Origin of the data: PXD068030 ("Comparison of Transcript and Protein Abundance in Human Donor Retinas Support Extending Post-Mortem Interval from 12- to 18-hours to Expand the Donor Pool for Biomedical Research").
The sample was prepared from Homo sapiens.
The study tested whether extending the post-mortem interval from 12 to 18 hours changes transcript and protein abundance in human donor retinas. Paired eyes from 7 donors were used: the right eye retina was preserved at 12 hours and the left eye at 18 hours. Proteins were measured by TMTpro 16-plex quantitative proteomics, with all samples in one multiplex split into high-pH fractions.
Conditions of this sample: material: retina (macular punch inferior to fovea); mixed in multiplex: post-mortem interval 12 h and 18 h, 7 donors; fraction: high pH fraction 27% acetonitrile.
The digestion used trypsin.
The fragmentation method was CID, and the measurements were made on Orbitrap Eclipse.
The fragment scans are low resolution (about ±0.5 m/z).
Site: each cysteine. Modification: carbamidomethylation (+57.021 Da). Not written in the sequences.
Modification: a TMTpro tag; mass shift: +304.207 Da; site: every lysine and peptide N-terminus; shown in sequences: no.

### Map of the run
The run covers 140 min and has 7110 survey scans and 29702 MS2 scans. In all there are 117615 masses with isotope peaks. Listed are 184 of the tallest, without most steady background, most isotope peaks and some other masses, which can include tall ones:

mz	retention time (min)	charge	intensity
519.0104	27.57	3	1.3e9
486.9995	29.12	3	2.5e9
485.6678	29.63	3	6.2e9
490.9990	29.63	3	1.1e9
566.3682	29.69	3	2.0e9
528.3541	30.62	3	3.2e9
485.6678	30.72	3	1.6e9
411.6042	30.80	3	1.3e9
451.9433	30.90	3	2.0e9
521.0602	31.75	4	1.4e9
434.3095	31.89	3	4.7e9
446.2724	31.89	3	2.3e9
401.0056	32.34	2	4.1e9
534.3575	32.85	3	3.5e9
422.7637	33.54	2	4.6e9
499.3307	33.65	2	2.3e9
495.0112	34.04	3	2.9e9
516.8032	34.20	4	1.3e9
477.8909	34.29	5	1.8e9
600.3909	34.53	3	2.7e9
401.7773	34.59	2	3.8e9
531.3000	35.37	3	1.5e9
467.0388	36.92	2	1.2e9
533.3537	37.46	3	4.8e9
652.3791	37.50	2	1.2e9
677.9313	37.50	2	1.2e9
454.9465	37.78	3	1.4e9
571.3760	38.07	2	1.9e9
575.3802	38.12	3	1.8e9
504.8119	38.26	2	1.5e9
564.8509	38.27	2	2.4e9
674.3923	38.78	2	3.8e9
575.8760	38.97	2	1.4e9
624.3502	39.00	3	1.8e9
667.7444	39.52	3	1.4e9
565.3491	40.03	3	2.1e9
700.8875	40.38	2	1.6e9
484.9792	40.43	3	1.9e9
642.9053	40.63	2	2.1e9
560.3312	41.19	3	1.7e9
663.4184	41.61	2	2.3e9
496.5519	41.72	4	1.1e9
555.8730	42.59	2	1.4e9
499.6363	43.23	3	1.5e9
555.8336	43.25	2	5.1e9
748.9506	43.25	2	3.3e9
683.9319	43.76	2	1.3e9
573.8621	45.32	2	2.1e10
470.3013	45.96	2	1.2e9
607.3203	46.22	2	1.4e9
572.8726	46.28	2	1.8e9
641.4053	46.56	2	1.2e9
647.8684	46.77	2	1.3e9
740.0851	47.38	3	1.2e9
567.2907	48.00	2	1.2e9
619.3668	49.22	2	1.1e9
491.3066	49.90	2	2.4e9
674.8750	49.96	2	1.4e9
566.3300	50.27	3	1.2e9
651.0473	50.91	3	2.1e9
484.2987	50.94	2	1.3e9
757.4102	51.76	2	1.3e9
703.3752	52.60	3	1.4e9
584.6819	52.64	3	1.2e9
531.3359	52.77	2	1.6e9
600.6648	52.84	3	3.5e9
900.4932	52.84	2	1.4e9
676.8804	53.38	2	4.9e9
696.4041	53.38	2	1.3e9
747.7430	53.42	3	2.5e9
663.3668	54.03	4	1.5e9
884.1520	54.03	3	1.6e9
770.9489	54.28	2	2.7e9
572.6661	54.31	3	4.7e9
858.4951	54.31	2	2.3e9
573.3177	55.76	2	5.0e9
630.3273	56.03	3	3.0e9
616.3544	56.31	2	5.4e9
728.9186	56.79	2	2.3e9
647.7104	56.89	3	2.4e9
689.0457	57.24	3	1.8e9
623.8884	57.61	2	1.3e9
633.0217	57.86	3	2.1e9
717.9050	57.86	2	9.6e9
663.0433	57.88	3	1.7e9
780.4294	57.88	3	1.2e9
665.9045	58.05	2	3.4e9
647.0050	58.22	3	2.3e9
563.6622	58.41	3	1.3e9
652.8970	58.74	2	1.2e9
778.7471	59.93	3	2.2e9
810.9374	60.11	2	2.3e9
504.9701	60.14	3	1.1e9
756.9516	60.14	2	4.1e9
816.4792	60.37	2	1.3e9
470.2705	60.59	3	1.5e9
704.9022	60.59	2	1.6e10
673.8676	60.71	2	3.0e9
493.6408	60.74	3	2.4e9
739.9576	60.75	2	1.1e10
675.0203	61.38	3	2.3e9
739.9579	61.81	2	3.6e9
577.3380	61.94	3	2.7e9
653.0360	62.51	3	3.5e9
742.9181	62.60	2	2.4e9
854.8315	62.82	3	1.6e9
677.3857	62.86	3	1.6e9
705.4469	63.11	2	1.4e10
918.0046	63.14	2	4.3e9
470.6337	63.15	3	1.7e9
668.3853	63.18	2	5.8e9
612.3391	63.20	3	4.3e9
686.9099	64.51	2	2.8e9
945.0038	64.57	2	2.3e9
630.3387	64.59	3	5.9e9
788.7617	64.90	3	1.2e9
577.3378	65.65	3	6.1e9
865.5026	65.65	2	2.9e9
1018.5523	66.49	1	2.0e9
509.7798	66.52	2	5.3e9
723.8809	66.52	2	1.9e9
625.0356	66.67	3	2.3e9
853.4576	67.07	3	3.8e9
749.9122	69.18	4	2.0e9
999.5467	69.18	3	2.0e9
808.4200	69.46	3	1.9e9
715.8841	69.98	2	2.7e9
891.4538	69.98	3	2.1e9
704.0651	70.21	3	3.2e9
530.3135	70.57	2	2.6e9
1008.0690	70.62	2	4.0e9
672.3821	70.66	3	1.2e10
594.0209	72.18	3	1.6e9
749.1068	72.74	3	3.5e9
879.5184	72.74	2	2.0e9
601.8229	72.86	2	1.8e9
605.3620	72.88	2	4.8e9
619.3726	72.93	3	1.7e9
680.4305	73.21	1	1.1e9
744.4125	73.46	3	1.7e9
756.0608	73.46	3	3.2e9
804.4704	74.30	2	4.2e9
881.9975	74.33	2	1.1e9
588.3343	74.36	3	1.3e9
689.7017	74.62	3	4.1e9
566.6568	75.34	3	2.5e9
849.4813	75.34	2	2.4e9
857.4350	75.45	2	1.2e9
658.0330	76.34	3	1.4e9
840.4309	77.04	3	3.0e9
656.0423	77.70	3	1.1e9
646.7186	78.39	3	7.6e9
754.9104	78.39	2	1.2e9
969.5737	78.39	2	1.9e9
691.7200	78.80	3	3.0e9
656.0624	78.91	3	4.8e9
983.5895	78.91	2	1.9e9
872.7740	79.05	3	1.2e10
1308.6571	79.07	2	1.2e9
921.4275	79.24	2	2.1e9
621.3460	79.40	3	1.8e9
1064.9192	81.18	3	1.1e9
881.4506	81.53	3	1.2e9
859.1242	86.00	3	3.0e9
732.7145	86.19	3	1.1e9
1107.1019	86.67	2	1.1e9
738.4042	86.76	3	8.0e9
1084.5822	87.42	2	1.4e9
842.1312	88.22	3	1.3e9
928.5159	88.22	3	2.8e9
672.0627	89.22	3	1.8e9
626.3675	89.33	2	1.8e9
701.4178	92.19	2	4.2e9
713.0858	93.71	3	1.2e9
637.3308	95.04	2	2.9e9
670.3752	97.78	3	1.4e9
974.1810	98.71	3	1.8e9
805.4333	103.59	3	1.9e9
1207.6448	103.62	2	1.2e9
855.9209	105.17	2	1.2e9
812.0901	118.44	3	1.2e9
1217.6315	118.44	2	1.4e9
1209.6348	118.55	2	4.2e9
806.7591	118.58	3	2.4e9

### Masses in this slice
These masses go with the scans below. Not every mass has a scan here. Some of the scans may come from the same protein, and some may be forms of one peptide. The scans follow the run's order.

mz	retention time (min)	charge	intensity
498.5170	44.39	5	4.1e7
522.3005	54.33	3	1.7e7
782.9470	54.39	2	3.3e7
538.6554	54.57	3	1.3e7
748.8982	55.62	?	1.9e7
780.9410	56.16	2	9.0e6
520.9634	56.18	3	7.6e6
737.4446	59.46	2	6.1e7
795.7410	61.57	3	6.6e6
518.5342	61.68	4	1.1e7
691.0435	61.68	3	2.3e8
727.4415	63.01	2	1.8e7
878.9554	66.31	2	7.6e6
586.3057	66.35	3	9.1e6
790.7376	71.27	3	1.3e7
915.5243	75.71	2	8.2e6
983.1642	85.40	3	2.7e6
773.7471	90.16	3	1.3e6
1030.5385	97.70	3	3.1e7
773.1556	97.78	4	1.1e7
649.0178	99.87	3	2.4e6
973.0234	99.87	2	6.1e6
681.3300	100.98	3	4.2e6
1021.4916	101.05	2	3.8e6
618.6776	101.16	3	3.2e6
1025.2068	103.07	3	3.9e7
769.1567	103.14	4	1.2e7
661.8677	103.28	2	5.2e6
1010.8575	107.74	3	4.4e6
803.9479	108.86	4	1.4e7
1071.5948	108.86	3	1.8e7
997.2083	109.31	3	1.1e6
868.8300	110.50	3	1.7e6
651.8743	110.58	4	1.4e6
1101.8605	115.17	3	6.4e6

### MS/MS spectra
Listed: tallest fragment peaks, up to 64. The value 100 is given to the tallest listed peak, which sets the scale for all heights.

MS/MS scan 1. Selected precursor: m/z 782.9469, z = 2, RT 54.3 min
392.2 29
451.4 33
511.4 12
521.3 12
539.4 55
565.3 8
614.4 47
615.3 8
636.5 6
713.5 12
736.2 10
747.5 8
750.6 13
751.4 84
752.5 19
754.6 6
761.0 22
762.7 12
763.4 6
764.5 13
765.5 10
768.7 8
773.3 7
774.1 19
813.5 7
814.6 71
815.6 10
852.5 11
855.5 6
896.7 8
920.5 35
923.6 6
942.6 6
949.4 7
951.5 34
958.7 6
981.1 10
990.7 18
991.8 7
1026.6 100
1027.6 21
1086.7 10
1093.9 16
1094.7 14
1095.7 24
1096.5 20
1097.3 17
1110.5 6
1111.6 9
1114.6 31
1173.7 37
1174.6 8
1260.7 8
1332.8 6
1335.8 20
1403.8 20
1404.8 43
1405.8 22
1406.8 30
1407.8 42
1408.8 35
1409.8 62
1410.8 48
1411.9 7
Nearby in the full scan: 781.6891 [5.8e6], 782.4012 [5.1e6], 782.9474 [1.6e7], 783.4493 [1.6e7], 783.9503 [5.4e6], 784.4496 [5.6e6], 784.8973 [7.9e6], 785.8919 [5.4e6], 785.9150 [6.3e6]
Fragment matches: 392.2 is b1; 451.4 is y1; 511.4 is a2; 521.3 is b2-H2O; 539.4 is b2; 614.4 is y2; 615.3 is y2 isotope; 636.5 is b3; 713.5 is y3; 751.4 is b4; 752.5 is b4 isotope; 774.1 is p-H2O++; 814.6 is y4; 815.6 is y4 isotope; 852.5 is b5; 923.6 is a6; 951.5 is b6; 1026.6 is y6; 1027.6 is y6 isotope; 1114.6 is b7; 1173.7 is y7; 1174.6 is y7 isotope
Suggested sequence: SFPDTVYK
Est. probability: 99%
Could also be: -
Source protein: Dihydropyrimidinase-related protein 5 (DPYSL5, Q9BPU6)

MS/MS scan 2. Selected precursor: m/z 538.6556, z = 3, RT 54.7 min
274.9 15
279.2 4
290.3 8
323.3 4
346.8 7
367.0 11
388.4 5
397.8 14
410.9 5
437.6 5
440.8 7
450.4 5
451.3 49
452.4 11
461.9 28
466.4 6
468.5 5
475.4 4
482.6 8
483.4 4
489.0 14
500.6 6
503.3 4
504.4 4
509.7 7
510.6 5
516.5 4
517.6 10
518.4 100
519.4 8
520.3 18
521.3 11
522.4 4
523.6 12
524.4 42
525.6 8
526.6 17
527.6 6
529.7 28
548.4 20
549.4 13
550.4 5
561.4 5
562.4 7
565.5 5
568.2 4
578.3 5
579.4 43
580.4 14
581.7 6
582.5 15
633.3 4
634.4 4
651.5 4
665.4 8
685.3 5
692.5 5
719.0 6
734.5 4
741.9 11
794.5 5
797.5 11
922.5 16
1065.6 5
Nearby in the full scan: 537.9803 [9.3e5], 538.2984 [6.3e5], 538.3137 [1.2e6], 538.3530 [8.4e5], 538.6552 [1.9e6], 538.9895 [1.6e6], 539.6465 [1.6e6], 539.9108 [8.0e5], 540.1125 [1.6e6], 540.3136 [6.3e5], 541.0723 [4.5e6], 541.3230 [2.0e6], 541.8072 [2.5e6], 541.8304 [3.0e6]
Fragment matches: 397.8 is b5++; 410.9 is y4++; 451.3 is y1; 452.4 is y1 isotope; 461.9 is b6++; 475.4 is y5++; 518.4 is b7++ or b3; 561.4 is y2-H2O; 562.4 is y2-NH3; 579.4 is y2; 580.4 is y2 isotope; 582.5 is b8++; 665.4 is b4; 692.5 is y3; 794.5 is b5; 922.5 is b6
Suggested sequence: AAAFEQLQK
Est. probability: 99%
Could also be: -
Source protein: Mitochondrial import receptor subunit TOM70 (TOMM70, O94826)

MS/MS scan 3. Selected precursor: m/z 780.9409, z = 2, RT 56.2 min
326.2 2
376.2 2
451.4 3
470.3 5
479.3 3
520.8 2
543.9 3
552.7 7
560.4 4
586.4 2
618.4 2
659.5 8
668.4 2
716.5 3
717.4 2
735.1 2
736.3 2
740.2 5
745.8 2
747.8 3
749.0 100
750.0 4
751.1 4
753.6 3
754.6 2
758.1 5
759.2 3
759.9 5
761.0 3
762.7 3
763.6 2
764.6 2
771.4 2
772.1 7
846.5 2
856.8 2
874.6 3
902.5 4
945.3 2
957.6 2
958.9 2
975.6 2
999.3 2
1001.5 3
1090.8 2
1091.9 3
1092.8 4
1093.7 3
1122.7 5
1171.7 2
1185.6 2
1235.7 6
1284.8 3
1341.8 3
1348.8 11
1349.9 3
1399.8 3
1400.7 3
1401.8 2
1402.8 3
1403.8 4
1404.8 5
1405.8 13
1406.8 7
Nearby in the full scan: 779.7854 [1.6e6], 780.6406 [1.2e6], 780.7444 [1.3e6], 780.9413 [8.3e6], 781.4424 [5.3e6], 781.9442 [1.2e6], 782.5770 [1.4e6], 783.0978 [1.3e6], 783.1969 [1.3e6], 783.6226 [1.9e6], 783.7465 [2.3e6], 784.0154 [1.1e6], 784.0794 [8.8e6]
Fragment matches: 326.2 is y3; 376.2 is b1; 560.4 is b3; 586.4 is y5; 659.5 is b4; 716.5 is b5; 772.1 is p-H2O++; 874.6 is b7; 902.5 is y9; 957.6 is b8-H2O; 975.6 is b8; 1001.5 is y10; 1122.7 is b9; 1185.6 is y12; 1235.7 is b10; 1348.8 is b11; 1349.9 is b11 isotope; 1405.8 is b12; 1406.8 is b12 isotope
Suggested sequence: AALVGGTTM(+15.99)IIGH
Est. probability: 99%
Could also be: -
Source protein: Dihydropyrimidinase-related protein 5 (DPYSL5, Q9BPU6)

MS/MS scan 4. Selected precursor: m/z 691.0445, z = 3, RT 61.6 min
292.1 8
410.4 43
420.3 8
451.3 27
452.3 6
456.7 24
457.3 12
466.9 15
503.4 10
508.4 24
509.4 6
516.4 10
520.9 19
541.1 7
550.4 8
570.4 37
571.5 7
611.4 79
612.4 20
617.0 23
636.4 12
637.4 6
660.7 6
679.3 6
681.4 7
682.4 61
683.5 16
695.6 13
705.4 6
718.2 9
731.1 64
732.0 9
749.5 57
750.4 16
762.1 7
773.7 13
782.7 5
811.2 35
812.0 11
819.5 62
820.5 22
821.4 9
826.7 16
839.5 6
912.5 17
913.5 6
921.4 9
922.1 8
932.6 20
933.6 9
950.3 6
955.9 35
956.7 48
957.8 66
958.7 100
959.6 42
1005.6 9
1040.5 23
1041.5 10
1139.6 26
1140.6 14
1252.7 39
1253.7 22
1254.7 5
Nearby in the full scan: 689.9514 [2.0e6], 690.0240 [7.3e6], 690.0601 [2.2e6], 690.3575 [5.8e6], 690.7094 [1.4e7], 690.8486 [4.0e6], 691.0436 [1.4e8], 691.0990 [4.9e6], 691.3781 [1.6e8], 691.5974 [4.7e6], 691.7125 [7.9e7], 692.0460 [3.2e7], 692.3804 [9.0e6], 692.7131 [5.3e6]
Fragment matches: 410.4 is y4++; 420.3 is b1; 451.3 is y1; 452.3 is y1 isotope; 466.9 is y5++; 516.4 is y6++; 520.9 is b6++; 570.4 is b7++; 611.4 is y2; 612.4 is y2 isotope; 636.4 is b3; 637.4 is b3 isotope; 682.4 is y3; 683.5 is y3 isotope; 695.6 is b9++; 731.1 is b10++; 749.5 is b4; 750.4 is b4 isotope; 811.2 is b11++; 819.5 is y4; 820.5 is y4 isotope; 826.7 is y11++; 912.5 is b5; 913.5 is b5 isotope; 932.6 is y5; 933.6 is y5 isotope; 1040.5 is b6; 1041.5 is b6 isotope; 1139.6 is b7; 1140.6 is b7 isotope; 1252.7 is b8; 1253.7 is b8 isotope
Suggested sequence: DSELYQVLHACK
Est. probability: 99%
Could also be: -
Source protein: Dihydropyrimidinase-related protein 5 (DPYSL5, Q9BPU6)

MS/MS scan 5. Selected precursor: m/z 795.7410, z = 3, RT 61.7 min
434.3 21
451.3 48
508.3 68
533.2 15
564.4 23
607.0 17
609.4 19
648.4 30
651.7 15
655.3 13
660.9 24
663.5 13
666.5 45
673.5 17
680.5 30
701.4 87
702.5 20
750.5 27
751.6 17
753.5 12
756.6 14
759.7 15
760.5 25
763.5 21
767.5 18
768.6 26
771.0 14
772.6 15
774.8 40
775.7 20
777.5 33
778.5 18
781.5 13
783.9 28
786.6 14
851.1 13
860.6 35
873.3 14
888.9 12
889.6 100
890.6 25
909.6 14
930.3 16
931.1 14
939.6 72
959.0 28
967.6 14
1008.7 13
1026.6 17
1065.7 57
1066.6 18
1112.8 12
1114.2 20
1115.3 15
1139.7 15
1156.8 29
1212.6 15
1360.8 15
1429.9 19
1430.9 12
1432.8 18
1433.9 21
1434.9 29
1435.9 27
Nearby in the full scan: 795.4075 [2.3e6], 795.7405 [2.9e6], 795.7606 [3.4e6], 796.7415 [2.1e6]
Fragment matches: 451.3 is y1; 508.3 is y2; 607.0 is b8++; 609.4 is y3; 648.4 is b3-H2O or y4-H2O; 660.9 is y9++; 666.5 is y4 or b3; 680.5 is b9++; 701.4 is y10-H2O++; 760.5 is b10++; 767.5 is a4; 777.5 is b4-H2O or y5-H2O; 860.6 is y13++ or b12++; 888.9 is b13++; 909.6 is b5; 939.6 is b14++; 959.0 is b15-H2O++; 1026.6 is y7; 1065.7 is b7; 1066.6 is b7 isotope; 1212.6 is b8
Suggested sequence: VVYENGVFM(+15.99)CAEGTGK
Est. probability: 99%
Could also be: -
Source protein: Dihydropyrimidinase-related protein 5 (DPYSL5, Q9BPU6)

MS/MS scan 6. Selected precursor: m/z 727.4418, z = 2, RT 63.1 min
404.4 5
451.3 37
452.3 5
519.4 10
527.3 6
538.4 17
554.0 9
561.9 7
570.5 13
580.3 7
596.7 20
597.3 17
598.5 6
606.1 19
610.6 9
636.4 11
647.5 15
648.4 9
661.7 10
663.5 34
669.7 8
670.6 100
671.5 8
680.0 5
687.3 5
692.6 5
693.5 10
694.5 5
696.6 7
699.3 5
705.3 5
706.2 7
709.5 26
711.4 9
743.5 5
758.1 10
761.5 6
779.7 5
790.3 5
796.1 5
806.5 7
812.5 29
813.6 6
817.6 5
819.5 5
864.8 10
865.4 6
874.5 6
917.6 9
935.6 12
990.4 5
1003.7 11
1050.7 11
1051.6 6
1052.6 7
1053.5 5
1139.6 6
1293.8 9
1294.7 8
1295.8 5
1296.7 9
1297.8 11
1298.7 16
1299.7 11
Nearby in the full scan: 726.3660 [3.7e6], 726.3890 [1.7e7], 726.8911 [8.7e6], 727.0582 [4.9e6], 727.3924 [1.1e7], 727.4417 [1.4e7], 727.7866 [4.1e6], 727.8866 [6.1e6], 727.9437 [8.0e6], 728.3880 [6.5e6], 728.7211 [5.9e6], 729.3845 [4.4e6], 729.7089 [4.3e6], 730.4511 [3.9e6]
Fragment matches: 404.4 is b1; 451.3 is y1; 452.3 is y1 isotope; 519.4 is b2; 580.3 is y2; 648.4 is b3; 693.5 is y3; 694.5 is y3 isotope; 743.5 is b4-H2O; 761.5 is b4; 806.5 is y4; 874.5 is b5; 917.6 is y5-H2O; 935.6 is y5; 1003.7 is b6; 1050.7 is y6; 1051.6 is y6 isotope
Suggested sequence: VDELLEK
Est. probability: 99%
Could also be: -
Source protein: Cytosolic 5'-nucleotidase 3A (NT5C3A, Q9H0P0)

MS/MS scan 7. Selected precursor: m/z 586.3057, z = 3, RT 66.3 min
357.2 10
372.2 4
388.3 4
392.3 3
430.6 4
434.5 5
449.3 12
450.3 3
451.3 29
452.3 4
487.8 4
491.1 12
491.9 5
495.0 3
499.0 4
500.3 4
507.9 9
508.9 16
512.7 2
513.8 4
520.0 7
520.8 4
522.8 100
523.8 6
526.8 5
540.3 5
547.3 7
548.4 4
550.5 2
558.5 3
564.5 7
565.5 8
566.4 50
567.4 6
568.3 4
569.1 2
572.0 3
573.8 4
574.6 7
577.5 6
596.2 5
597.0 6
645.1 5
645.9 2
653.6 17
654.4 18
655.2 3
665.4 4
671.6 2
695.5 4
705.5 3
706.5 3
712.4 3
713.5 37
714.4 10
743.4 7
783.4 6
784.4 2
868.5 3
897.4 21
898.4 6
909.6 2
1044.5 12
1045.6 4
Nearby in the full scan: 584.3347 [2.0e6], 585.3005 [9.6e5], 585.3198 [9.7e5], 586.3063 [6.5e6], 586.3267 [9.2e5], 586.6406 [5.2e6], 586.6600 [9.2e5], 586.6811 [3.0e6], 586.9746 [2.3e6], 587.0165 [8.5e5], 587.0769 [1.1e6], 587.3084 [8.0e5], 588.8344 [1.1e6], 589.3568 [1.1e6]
Fragment matches: 357.2 is y3++; 449.3 is b5++; 451.3 is y1; 452.3 is y1 isotope; 487.8 is y5++; 522.8 is b6++; 566.4 is y2; 567.4 is y2 isotope; 654.4 is b3; 713.5 is y3; 714.4 is y3 isotope; 783.4 is b4; 784.4 is b4 isotope; 897.4 is b5; 898.4 is b5 isotope; 1044.5 is b6; 1045.6 is b6 isotope
Suggested sequence: EGYENFFDK
Est. probability: 99%
Could also be: -
Source protein: Cytosolic 5'-nucleotidase 3A (NT5C3A, Q9H0P0)

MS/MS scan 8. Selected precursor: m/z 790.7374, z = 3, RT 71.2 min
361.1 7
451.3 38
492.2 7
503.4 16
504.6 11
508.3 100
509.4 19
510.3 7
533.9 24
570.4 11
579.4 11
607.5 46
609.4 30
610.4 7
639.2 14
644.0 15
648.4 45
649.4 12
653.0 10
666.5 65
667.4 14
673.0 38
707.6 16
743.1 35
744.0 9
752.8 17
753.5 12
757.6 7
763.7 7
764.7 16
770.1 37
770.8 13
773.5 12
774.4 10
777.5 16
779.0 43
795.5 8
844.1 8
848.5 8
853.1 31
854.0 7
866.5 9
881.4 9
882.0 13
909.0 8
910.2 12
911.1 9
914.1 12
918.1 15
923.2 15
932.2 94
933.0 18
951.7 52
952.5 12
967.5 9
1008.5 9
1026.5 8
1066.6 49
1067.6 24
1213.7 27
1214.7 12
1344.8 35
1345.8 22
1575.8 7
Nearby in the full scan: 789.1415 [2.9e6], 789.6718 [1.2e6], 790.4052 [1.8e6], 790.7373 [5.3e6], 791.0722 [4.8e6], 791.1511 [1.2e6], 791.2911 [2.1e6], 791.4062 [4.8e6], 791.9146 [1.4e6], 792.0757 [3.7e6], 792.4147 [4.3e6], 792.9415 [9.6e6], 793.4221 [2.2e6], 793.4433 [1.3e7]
Against scan 5, this peptide measures about 15.01 Da lighter. Shared peaks include that scan's b8++, y1, y2, y3 and y7. Moved by the same mass, divided by the ion's charge: scan 5's b9++ to 673.0, b10++ to 752.8, b13++ to 881.4, b14++ to 932.2, y9++ to 653.0.
Fragment matches: 451.3 is y1; 503.4 is b2; 508.3 is y2; 509.4 is y2 isotope; 533.9 is b7++; 570.4 is y8-H2O++; 579.4 is y8++; 607.5 is b8++; 609.4 is y3; 610.4 is y3 isotope; 644.0 is y9-H2O++; 648.4 is b3-H2O or y4-H2O; 653.0 is y9++; 666.5 is y4 or b3; 673.0 is b9++; 752.8 is b10++; 777.5 is b4-H2O or y5-H2O; 844.1 is b12-H2O++ or y13-H2O++; 848.5 is y6-H2O; 853.1 is y13++ or b12++; 866.5 is y6; 881.4 is b13++; 923.2 is b14-H2O++; 932.2 is b14++; 951.7 is b15-H2O++; 967.5 is b6; 1008.5 is y7-H2O; 1026.5 is y7; 1066.6 is b7; 1067.6 is b7 isotope; 1213.7 is b8; 1214.7 is b8 isotope; 1344.8 is b9; 1345.8 is b9 isotope
Suggested sequence: VVYEN(+0.98)GVFMCAEGTGK
Est. probability: 60%
Could also be: -
Source protein: Dihydropyrimidinase-related protein 5 (DPYSL5, Q9BPU6), if the peptide is right

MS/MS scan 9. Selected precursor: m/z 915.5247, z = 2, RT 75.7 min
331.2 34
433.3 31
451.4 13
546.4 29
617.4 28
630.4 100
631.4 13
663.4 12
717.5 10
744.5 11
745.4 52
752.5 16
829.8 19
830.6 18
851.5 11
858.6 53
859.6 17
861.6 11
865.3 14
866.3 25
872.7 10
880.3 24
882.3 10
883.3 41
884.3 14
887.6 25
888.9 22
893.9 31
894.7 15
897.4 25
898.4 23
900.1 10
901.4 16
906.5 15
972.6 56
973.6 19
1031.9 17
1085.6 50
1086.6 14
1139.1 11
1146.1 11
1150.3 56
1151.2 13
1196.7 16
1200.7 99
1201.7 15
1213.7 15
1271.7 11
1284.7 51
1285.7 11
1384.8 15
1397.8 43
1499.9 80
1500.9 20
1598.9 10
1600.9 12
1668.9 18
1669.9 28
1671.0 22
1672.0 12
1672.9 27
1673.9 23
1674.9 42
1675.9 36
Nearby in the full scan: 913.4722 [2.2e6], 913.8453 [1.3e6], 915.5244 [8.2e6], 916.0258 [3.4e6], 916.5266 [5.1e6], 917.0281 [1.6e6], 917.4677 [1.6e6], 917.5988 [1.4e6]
Fragment matches: 331.2 is y3; 433.3 is b1; 546.4 is b2; 617.4 is b3; 630.4 is y6; 631.4 is y6 isotope; 717.5 is a4; 745.4 is y7; 858.6 is b5; 859.6 is b5 isotope; 887.6 is a6; 906.5 is p-H2O++; 972.6 is y10; 973.6 is y10 isotope; 1085.6 is y11; 1086.6 is y11 isotope; 1196.7 is y12-NH3; 1200.7 is b9; 1201.7 is b9 isotope; 1213.7 is y12; 1271.7 is b10; 1284.7 is y13; 1285.7 is y13 isotope; 1384.8 is b11; 1397.8 is y14; 1499.9 is b12; 1500.9 is b12 isotope; 1598.9 is b13
Suggested sequence: QLAQLGGLDALDVGR
Est. probability: 99%
Could also be: -
Source protein: ADP-ribosylhydrolase ARH1 (ADPRH, P54922)

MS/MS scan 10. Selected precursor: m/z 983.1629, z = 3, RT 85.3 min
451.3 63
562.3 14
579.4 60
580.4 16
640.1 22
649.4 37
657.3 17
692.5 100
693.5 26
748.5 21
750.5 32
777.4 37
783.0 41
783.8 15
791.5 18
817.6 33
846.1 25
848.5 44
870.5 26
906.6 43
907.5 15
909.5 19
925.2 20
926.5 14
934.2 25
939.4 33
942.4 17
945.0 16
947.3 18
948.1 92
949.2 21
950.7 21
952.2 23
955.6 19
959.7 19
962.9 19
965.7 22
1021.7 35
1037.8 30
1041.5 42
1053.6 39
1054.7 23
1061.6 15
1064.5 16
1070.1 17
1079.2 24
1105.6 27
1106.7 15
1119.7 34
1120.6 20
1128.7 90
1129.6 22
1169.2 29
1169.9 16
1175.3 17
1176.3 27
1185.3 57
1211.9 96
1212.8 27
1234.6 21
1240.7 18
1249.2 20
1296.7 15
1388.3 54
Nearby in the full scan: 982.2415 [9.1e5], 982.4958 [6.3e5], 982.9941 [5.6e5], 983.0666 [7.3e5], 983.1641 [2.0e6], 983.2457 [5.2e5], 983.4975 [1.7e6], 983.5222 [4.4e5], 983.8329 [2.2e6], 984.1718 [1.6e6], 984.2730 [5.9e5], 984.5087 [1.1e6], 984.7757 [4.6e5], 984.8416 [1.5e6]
Fragment matches: 451.3 is y1; 562.3 is y2-NH3; 579.4 is y2; 580.4 is y2 isotope; 649.4 is b3; 692.5 is y3; 693.5 is y3 isotope; 777.4 is b4; 783.0 is b11++; 791.5 is y4; 817.6 is b12-H2O++; 846.1 is b13-H2O++; 848.5 is b5; 906.6 is y5; 907.5 is y5 isotope; 948.1 is b14++; 1021.7 is b15++; 1053.6 is y6; 1054.7 is y6 isotope; 1070.1 is b16-H2O++; 1079.2 is b16++; 1105.6 is b7; 1106.7 is b7 isotope; 1119.7 is b17-H2O++; 1128.7 is b17++; 1176.3 is b18-H2O++; 1185.3 is b18++; 1234.6 is b8; 1249.2 is b19++; 1296.7 is y8
Suggested sequence: NMVQAEQENDTSGWFDVLQK
Est. probability: 99%
Could also be: -
Source protein: Huntingtin (HTT, P42858)

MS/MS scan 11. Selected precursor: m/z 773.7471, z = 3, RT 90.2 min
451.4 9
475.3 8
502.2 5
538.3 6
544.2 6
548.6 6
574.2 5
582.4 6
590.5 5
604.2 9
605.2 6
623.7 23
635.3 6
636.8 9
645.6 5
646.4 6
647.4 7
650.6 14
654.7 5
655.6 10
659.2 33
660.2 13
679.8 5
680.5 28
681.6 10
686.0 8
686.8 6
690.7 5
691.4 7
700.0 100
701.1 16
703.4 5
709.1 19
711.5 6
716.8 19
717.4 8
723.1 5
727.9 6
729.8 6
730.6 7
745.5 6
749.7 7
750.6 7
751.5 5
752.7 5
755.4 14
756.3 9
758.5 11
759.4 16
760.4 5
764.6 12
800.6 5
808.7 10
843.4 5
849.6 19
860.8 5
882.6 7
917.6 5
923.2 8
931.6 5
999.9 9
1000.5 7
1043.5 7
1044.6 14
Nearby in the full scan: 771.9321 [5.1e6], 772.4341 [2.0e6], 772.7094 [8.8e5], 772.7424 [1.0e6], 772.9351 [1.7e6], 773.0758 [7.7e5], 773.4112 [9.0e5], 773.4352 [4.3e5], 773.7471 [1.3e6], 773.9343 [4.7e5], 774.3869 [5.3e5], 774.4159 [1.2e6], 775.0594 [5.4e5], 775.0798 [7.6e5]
Fragment matches: 475.3 is y4; 604.2 is y5; 636.8 is b8++; 659.2 is b3; 660.2 is b3 isotope; 703.4 is y6; 758.5 is b10++; 843.4 is b5; 849.6 is b12-H2O++; 923.2 is b13++
Suggested sequence: LQLALQDWDQTVETAQR
Est. probability: 90%
Could also be: -
Source protein: Tetratricopeptide repeat protein 21B (TTC21B, Q7Z4L5)

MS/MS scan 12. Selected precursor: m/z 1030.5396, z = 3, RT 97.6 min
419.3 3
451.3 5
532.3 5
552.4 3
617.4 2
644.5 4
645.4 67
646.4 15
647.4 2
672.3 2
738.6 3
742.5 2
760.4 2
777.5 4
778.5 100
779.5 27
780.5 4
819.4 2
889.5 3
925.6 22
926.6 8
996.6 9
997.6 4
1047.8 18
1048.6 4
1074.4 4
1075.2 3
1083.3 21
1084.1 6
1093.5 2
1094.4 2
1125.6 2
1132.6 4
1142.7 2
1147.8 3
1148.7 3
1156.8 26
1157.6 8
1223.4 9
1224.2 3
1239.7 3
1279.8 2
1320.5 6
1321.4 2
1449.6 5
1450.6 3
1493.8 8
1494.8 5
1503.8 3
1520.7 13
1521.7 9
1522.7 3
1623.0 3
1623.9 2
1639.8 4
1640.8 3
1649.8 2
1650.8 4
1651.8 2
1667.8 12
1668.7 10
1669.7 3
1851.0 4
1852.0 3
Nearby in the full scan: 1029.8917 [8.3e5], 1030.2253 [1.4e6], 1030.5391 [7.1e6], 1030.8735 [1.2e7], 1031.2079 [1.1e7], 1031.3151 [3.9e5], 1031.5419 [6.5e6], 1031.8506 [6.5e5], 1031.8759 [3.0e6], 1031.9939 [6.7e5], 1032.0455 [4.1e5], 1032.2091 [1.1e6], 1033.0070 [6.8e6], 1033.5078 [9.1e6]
Fragment matches: 419.3 is b1; 451.3 is y1; 532.3 is b2; 552.4 is y2; 617.4 is a3; 645.4 is b3; 646.4 is b3 isotope; 742.5 is b4; 760.4 is y4-H2O; 778.5 is y4; 779.5 is y4 isotope; 889.5 is b5; 925.6 is y5; 926.6 is y5 isotope; 996.6 is y6; 997.6 is y6 isotope; 1047.8 is b15++; 1083.3 is b16++; 1125.6 is y7; 1132.6 is b7; 1156.8 is b17++; 1223.4 is y18++; 1239.7 is y8; 1493.8 is b10; 1494.8 is b10 isotope; 1623.0 is b11; 1623.9 is b11 isotope; 1851.0 is b13; 1852.0 is b13 isotope
Suggested sequence: NLIPFDQM(+15.99)TIEDLNEAFPETK
Est. probability: 99%
Could also be: -
Source protein: ATP synthase peripheral stalk subunit d, mitochondrial (ATP5PD, O75947)

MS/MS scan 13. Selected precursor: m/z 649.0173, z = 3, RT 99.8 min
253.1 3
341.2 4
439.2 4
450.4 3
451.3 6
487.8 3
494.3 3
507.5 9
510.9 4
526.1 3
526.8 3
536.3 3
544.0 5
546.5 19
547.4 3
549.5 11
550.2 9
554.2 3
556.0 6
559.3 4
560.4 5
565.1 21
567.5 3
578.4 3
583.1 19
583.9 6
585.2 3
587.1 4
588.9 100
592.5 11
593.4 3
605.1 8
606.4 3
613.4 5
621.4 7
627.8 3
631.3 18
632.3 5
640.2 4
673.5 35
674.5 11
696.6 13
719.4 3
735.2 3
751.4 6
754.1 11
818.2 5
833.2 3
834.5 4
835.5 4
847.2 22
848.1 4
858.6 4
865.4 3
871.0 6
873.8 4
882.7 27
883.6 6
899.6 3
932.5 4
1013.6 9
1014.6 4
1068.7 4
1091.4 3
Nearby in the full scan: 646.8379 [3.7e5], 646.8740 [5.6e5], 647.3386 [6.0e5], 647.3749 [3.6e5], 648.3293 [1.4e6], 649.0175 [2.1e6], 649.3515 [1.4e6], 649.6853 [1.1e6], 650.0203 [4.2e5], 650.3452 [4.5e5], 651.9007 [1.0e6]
Fragment matches: 253.1 is y2; 439.2 is y3; 507.5 is b7++; 536.3 is y4-H2O; 554.2 is y4; 560.4 is b3; 631.3 is b10-H2O++ or b10-NH3++; 673.5 is b4; 674.5 is b4 isotope; 696.6 is b11++; 754.1 is b12++; 835.5 is y7; 847.2 is b13++; 882.7 is b14++; 899.6 is b6; 932.5 is y8; 1013.6 is b7; 1014.6 is b7 isotope
Suggested sequence: LAALPENPPAIDWAY
Est. probability: 90%
Could also be: -
Source protein: ATP synthase peripheral stalk subunit d, mitochondrial (ATP5PD, O75947)

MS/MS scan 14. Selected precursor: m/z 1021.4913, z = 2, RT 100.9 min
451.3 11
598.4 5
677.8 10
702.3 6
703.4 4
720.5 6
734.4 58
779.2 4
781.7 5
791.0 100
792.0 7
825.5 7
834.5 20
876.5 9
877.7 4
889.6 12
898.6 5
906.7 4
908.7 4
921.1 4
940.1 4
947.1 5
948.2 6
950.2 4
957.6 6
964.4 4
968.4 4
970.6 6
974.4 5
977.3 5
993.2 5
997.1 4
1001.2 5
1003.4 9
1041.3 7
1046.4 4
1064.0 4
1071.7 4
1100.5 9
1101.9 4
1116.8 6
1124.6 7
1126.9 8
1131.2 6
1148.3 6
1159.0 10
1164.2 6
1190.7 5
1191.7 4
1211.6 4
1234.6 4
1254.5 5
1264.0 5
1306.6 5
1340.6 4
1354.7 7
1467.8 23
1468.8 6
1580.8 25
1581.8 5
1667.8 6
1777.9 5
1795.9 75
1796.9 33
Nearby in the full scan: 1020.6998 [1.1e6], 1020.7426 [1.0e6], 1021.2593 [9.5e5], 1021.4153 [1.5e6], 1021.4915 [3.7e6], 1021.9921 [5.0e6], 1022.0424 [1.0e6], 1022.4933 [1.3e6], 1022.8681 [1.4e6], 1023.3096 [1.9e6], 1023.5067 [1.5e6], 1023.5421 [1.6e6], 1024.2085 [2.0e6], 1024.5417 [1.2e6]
Fragment matches: 702.3 is b3; 876.5 is b5; 1124.6 is b7; 1211.6 is a8; 1340.6 is y12; 1354.7 is b9; 1467.8 is b10; 1468.8 is b10 isotope; 1580.8 is b11; 1581.8 is b11 isotope; 1667.8 is b12; 1777.9 is b13-H2O; 1795.9 is b13; 1796.9 is b13 isotope
Suggested sequence: SYFSSFTDDIISQPM
Est. probability: 99%
Could also be: -
Source protein: Mitochondrial import receptor subunit TOM70 (TOMM70, O94826)

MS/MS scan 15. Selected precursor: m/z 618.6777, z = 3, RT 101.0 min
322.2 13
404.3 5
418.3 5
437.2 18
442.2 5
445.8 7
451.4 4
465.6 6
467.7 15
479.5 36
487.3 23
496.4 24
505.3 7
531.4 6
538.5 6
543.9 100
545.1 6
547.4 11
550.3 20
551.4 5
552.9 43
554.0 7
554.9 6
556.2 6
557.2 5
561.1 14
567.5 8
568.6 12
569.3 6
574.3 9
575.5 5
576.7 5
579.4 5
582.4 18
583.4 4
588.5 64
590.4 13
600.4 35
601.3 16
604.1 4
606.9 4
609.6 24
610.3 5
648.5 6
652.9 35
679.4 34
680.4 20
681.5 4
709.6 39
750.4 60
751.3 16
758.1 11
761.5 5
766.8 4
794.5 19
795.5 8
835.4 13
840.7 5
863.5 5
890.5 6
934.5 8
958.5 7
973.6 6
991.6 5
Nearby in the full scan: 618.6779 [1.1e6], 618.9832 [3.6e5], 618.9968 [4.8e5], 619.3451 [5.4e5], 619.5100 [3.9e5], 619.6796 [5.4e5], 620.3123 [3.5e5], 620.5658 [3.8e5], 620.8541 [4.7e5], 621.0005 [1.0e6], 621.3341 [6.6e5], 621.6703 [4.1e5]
Fragment matches: 322.2 is y2; 437.2 is y3; 487.3 is b6-H2O++; 496.4 is b6++; 543.9 is b7-H2O++; 547.4 is y9++; 550.3 is y4; 551.4 is y4 isotope; 552.9 is b7++; 588.5 is b8++; 648.5 is b3; 652.9 is b9++; 679.4 is y5; 680.4 is y5 isotope; 709.6 is b10++; 750.4 is y6; 751.3 is y6 isotope; 758.1 is b11-H2O++; 761.5 is b4; 840.7 is b12++; 863.5 is y7; 890.5 is b5; 973.6 is b6-H2O; 991.6 is b6
Suggested sequence: TELLETLAEIDFR
Est. probability: 99%
Could also be: -
Source protein: Huntingtin (HTT, P42858)

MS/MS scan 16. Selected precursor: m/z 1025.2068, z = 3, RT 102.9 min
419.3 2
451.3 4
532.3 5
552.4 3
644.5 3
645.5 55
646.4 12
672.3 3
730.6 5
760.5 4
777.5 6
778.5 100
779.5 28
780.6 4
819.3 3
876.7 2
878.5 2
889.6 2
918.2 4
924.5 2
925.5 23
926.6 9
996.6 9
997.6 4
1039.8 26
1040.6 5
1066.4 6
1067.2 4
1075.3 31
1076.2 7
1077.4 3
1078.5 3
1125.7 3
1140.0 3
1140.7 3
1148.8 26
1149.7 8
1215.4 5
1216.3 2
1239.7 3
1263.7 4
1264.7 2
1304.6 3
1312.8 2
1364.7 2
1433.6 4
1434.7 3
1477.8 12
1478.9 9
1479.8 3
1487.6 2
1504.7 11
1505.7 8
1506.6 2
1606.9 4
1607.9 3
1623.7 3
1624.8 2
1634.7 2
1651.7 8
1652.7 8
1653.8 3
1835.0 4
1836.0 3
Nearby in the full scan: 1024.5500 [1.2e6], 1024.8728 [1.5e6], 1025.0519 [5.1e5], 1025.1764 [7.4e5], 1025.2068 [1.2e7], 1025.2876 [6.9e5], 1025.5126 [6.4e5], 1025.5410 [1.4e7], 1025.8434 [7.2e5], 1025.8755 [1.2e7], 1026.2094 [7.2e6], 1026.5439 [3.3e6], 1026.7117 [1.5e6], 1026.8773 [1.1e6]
Compared with scan 12, this peptide measures about 16.00 Da lighter. The peaks in common include that scan's b5, y1, y2, y4, y5, y6, y7 and y8. Shifted by that mass, divided by the ion's charge: that scan's b10 to 1477.8, b11 to 1606.9, b13 to 1835.0, b15++ to 1039.8, b16++ to 1075.3.
Fragment matches: 419.3 is b1; 451.3 is y1; 532.3 is b2; 552.4 is y2; 645.5 is b3; 646.4 is b3 isotope; 730.6 is b10-H2O++; 760.5 is y4-H2O; 778.5 is y4; 779.5 is y4 isotope; 889.6 is b5; 918.2 is b13++; 925.5 is y5; 926.6 is y5 isotope; 996.6 is y6; 997.6 is y6 isotope; 1039.8 is b15++; 1075.3 is b16++; 1125.7 is y7; 1148.8 is b17++; 1215.4 is y18++; 1239.7 is y8; 1263.7 is b8; 1264.7 is b8 isotope; 1364.7 is b9; 1477.8 is b10; 1478.9 is b10 isotope; 1606.9 is b11; 1607.9 is b11 isotope; 1835.0 is b13; 1836.0 is b13 isotope
Suggested sequence: NLIPFDQMTIEDLNEAFPETK
Est. probability: 99%
Could also be: -
Source protein: ATP synthase peripheral stalk subunit d, mitochondrial (ATP5PD, O75947)

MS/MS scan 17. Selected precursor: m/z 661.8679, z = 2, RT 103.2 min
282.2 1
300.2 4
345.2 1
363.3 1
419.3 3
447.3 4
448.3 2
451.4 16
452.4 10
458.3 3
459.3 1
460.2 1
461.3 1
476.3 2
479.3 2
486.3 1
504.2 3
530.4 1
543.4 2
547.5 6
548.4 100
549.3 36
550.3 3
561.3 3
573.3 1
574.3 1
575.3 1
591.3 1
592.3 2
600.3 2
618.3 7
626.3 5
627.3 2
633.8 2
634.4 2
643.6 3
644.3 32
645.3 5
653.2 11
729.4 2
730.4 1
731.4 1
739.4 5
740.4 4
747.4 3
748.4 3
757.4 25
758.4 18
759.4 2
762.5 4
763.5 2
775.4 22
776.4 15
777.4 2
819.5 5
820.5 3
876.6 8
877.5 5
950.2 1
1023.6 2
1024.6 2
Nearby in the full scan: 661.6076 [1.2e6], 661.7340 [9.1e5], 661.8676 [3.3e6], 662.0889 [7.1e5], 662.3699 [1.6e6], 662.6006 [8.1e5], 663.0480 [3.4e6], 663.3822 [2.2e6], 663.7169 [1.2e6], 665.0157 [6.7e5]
Fragment matches: no ion series assigned
Suggested sequence: unidentified

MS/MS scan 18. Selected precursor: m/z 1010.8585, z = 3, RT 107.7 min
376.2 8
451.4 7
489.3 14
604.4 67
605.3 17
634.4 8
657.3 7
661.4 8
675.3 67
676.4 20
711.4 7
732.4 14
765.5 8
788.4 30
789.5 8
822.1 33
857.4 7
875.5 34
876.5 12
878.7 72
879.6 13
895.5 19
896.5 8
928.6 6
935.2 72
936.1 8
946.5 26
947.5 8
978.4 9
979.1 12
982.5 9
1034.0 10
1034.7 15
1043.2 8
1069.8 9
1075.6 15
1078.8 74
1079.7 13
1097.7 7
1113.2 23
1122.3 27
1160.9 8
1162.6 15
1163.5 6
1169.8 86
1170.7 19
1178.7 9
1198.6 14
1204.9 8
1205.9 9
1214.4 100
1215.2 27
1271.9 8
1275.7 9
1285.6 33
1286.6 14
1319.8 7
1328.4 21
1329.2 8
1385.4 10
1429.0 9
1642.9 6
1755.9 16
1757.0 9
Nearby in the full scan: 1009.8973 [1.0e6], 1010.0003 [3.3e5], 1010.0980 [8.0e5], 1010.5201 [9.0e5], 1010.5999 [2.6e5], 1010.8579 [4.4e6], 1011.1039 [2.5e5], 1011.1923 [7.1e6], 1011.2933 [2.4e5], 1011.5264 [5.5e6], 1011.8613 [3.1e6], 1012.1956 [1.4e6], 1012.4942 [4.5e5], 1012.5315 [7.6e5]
Fragment matches: 376.2 is y3; 489.3 is y4; 604.4 is y5; 605.3 is y5 isotope; 657.3 is y6-H2O; 661.4 is b3; 675.3 is y6; 676.4 is y6 isotope; 732.4 is b4; 765.5 is b11++; 788.4 is y7; 789.5 is y7 isotope; 822.1 is b12++; 857.4 is y8-H2O; 875.5 is y8; 876.5 is y8 isotope; 878.7 is b13++; 895.5 is b5; 896.5 is b5 isotope; 928.6 is y9-H2O; 935.2 is b14++; 946.5 is y9; 947.5 is y9 isotope; 978.4 is b15++; 982.5 is b6; 1034.0 is b16-H2O++; 1043.2 is b16++; 1069.8 is b17-H2O++; 1075.6 is y10; 1078.8 is b17++; 1097.7 is b7; 1113.2 is b18-H2O++; 1122.3 is b18++; 1162.6 is y11; 1163.5 is y11 isotope; 1169.8 is b19-H2O++; 1178.7 is b19++; 1198.6 is b8; 1214.4 is b20++; 1271.9 is b21++; 1275.7 is y12; 1285.6 is b9; 1286.6 is b9 isotope; 1328.4 is b22++; 1385.4 is b23++; 1429.0 is b24++; 1642.9 is b12; 1755.9 is b13; 1757.0 is b13 isotope
Suggested sequence: DQIAYSDTSPFLILSEASLADLNSR
Est. probability: 99%
Could also be: -
Source protein: Mitochondrial amidoxime-reducing component 1 (MTARC1, Q5VT66)

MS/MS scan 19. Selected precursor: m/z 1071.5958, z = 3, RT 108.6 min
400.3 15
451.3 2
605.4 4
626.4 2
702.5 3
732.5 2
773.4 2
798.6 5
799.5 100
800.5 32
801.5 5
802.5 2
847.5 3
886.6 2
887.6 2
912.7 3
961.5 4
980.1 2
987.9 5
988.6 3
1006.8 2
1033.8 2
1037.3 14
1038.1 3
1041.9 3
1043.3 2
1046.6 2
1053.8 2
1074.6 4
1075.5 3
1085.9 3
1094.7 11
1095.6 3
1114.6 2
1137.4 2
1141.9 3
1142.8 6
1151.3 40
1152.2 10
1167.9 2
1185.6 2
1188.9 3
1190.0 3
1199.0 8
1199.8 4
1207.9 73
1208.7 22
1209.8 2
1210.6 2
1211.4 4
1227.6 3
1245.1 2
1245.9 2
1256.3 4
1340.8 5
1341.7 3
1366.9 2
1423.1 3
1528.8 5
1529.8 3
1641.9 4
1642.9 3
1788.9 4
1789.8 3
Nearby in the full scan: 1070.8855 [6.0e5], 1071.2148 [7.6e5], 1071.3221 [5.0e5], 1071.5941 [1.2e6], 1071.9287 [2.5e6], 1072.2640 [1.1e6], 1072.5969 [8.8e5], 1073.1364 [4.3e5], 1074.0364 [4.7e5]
Fragment matches: 400.3 is y5++; 451.3 is y1; 605.4 is y3; 702.5 is y4; 732.5 is b4; 799.5 is y5; 800.5 is y5 isotope; 847.5 is b5; 912.7 is y6; 961.5 is b7; 1037.3 is b17++; 1074.6 is b8; 1075.5 is b8 isotope; 1094.7 is b18++; 1151.3 is b19++; 1199.0 is b20-H2O++; 1207.9 is b20++; 1256.3 is b21++; 1528.8 is b12; 1529.8 is b12 isotope; 1641.9 is b13; 1642.9 is b13 isotope; 1788.9 is b14; 1789.8 is b14 isotope
Suggested sequence: QEGLDGGLPEEVLFGNLDLLPPPGK
Est. probability: 99%
Could also be: -
Source protein: Cell cycle and apoptosis regulator protein 2 (CCAR2, Q8N163)

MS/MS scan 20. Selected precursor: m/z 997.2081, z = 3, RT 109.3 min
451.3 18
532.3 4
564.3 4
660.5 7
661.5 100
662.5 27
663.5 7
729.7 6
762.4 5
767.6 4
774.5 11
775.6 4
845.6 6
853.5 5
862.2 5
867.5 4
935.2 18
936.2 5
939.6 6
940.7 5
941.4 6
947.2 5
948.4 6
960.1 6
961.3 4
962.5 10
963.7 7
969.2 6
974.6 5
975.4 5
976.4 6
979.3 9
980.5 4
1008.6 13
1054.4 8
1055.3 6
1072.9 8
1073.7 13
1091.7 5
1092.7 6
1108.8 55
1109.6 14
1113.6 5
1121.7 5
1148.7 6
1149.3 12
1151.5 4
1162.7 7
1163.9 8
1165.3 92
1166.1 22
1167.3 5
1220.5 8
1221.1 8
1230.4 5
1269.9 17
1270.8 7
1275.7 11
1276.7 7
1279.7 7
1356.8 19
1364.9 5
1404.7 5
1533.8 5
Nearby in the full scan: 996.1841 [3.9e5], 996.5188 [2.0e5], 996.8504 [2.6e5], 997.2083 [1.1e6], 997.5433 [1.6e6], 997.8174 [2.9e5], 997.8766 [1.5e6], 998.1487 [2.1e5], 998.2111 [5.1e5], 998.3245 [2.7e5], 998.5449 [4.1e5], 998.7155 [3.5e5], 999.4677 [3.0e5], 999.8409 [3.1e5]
Fragment matches: 451.3 is y1; 564.3 is y2; 661.5 is y3; 662.5 is y3 isotope; 762.4 is b4; 774.5 is y4; 775.6 is y4 isotope; 845.6 is y5; 853.5 is b13++; 935.2 is b14++; 962.5 is b6; 963.7 is b6 isotope; 974.6 is y6; 1008.6 is b15++; 1072.9 is b16++; 1091.7 is b7; 1108.8 is b17++; 1121.7 is y7; 1162.7 is b8; 1165.3 is b18++; 1269.9 is b20++; 1275.7 is b9; 1276.7 is b9 isotope; 1404.7 is b10; 1533.8 is b11
Suggested sequence: VNLMTVEALEEGDYFEAIPLK
Est. probability: 99%
Could also be: -
Source protein: Calmin (CLMN, Q96JQ2)

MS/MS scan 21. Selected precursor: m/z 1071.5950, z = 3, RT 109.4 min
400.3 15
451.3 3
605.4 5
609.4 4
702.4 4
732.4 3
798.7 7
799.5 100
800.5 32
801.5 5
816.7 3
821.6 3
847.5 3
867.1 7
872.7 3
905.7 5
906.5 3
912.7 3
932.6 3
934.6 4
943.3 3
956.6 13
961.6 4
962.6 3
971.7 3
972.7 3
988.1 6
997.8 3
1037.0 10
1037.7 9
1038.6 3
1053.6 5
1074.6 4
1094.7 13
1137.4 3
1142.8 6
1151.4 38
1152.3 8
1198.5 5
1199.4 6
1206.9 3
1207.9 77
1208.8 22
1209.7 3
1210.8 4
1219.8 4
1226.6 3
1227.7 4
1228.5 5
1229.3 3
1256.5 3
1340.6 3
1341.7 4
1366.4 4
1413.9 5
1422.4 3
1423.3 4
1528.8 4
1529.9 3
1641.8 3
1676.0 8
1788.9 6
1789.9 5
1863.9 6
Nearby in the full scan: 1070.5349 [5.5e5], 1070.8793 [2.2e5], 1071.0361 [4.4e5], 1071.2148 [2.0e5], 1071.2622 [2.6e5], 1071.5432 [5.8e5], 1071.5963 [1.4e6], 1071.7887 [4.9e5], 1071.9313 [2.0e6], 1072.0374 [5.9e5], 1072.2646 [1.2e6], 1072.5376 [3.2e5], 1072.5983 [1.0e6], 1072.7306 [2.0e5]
Same precursor as scan 19. Shared peaks include scan 19's b19++, b20++, y1, y3, y4, y5, y5++ and y6.
Fragment matches: 400.3 is y5++; 451.3 is y1; 605.4 is y3; 702.4 is y4; 732.4 is b4; 799.5 is y5; 800.5 is y5 isotope; 821.6 is b13++; 847.5 is b5; 912.7 is y6; 956.6 is y15++; 961.6 is b7; 962.6 is b7 isotope; 971.7 is b16-H2O++; 1037.0 is b17++; 1074.6 is b8; 1094.7 is b18++; 1151.4 is b19++; 1207.9 is b20++; 1528.8 is b12; 1529.9 is b12 isotope; 1641.8 is b13; 1788.9 is b14; 1789.9 is b14 isotope
Suggested sequence: QEGLDGGLPEEVLFGNLDLLPPPGK
Est. probability: 99%
Could also be: -
Source protein: Cell cycle and apoptosis regulator protein 2 (CCAR2, Q8N163)

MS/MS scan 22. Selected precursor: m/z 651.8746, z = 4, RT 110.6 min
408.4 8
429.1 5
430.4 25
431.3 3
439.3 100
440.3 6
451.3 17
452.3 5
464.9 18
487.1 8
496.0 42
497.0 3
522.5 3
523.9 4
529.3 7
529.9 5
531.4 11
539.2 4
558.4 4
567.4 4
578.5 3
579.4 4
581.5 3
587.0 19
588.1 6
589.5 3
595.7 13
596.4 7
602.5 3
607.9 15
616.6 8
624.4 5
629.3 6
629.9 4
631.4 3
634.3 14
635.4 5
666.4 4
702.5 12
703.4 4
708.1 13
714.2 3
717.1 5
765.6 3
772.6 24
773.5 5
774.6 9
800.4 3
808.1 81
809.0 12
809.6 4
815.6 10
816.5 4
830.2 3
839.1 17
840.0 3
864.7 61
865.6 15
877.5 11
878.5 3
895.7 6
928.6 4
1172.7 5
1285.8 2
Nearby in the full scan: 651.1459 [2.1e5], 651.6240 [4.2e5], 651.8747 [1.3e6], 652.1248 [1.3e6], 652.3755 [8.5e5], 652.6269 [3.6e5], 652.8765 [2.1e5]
Fragment matches: 408.4 is b6++; 439.3 is y5++; 451.3 is y1; 452.3 is y1 isotope; 464.9 is b7++; 496.0 is y6++; 531.4 is y7++; 579.4 is y2; 587.0 is b9++; 589.5 is b4; 666.4 is y3; 702.5 is b5; 703.4 is b5 isotope; 708.1 is b11++ or y10-H2O++; 717.1 is y10++; 772.6 is b12++; 774.6 is y11++; 808.1 is b13++; 815.6 is b6; 816.5 is b6 isotope; 839.1 is y12++; 864.7 is b14++; 877.5 is y5; 878.5 is y5 isotope; 895.7 is y13++; 928.6 is b7; 1285.8 is b10
Suggested sequence: GLGGILLEDIEEALPNSQK
Est. probability: 99%
Could also be: -
Source protein: Transcription initiation factor IIE subunit beta (GTF2E2, P29084)

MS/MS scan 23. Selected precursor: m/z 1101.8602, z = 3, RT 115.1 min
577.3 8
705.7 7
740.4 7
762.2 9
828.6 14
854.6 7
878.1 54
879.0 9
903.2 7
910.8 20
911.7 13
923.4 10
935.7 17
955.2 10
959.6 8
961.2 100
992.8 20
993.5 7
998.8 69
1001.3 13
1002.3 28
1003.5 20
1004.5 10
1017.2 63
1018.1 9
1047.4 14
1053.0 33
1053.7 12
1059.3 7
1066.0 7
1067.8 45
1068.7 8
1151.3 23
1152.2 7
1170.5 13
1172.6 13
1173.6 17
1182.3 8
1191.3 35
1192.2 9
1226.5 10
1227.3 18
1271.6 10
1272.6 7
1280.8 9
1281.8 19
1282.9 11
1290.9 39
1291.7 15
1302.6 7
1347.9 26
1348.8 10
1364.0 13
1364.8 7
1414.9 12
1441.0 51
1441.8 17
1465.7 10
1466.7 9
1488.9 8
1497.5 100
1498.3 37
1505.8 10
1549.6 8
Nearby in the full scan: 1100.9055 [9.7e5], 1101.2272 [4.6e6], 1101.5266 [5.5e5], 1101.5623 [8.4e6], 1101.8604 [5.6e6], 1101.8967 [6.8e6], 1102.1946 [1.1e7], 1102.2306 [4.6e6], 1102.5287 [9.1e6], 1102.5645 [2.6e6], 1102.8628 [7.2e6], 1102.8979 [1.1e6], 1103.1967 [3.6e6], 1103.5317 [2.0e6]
Fragment matches: 828.6 is b11++; 878.1 is b12++; 923.4 is y7; 935.7 is b13++; 1017.2 is b14++; 1067.8 is b15++; 1170.5 is y9; 1182.3 is b17-H2O++; 1191.3 is b17++; 1226.5 is b18++; 1271.6 is y10; 1272.6 is y10 isotope; 1281.8 is b19-H2O++; 1290.9 is b19++; 1347.9 is b20++; 1441.0 is b21++; 1497.5 is b22++; 1549.6 is y12
Suggested sequence: EIGLWFHPEELVDYTSCAQNWIYE
Est. probability: 99%
Could also be: -
Source protein: Nucleoside diphosphate kinase A (NME1, P15531)

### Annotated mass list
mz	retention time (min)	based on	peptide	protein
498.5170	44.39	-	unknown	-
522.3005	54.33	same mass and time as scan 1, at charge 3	SFPDTVYK	DPYSL5
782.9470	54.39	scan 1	SFPDTVYK	DPYSL5
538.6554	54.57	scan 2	AAAFEQLQK	TOMM70
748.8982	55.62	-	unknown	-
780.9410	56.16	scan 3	AALVGGTTM(+15.99)IIGH	DPYSL5
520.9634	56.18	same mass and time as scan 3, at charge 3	AALVGGTTM(+15.99)IIGH	DPYSL5
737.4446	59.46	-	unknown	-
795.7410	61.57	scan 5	VVYENGVFM(+15.99)CAEGTGK	DPYSL5
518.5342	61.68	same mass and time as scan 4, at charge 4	DSELYQVLHACK	DPYSL5
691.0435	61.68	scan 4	DSELYQVLHACK	DPYSL5
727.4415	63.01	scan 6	VDELLEK	NT5C3A
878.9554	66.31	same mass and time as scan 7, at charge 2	EGYENFFDK	NT5C3A
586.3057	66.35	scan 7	EGYENFFDK	NT5C3A
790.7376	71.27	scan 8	VVYEN(+0.98)GVFMCAEGTGK (uncertain)	DPYSL5, if the peptide is right
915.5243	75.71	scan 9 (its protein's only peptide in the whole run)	QLAQLGGLDALDVGR	ADPRH (rests on one peptide)
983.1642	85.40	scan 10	NMVQAEQENDTSGWFDVLQK	HTT
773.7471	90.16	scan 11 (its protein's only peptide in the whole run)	LQLALQDWDQTVETAQR	TTC21B (rests on one peptide)
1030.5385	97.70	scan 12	NLIPFDQM(+15.99)TIEDLNEAFPETK	ATP5PD
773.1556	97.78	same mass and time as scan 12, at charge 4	NLIPFDQM(+15.99)TIEDLNEAFPETK	ATP5PD
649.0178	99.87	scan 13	LAALPENPPAIDWAY	ATP5PD
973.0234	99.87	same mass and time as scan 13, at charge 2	LAALPENPPAIDWAY	ATP5PD
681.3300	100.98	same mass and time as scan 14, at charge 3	SYFSSFTDDIISQPM	TOMM70
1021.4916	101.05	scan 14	SYFSSFTDDIISQPM	TOMM70
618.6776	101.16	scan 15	TELLETLAEIDFR	HTT
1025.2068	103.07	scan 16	NLIPFDQMTIEDLNEAFPETK	ATP5PD
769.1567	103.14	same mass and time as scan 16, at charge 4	NLIPFDQMTIEDLNEAFPETK	ATP5PD
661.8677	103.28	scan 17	unknown	-
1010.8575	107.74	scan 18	DQIAYSDTSPFLILSEASLADLNSR	MTARC1
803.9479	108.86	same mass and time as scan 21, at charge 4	QEGLDGGLPEEVLFGNLDLLPPPGK	CCAR2
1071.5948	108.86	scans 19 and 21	QEGLDGGLPEEVLFGNLDLLPPPGK	CCAR2
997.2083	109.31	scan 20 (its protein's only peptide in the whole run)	VNLMTVEALEEGDYFEAIPLK	CLMN (rests on one peptide)
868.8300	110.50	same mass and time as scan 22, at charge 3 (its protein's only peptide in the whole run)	GLGGILLEDIEEALPNSQK	GTF2E2 (rests on one peptide)
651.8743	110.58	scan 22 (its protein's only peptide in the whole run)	GLGGILLEDIEEALPNSQK	GTF2E2 (rests on one peptide)
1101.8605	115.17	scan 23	EIGLWFHPEELVDYTSCAQNWIYE	NME1

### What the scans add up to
- Scans 1, 3, 4 and 5: 4 peptides of Dihydropyrimidinase-related protein 5 (DPYSL5, Q9BPU6). These scans cover residues 88-100, 171-182, 445-460 and 466-473 of its 564 residues. Scan 8 may belong here too.
- Scans 2 and 14: 2 peptides of Mitochondrial import receptor subunit TOM70 (TOMM70, O94826). These scans cover residues 160-168 and 259-273 of its 608 residues.
- Scans 6 and 7: 2 peptides of Cytosolic 5'-nucleotidase 3A (NT5C3A, Q9H0P0). These scans cover residues 183-191 and 304-310 of its 336 residues.
- Scans 10 and 15: 2 peptides of Huntingtin (HTT, P42858). These scans cover residues 866-878 and 1377-1396 of its 3142 residues.
- Scans 12, 13 and 16: 2 peptides of ATP synthase peripheral stalk subunit d, mitochondrial (ATP5PD, O75947). These scans cover residues 42-56 and 124-144 of its 161 residues.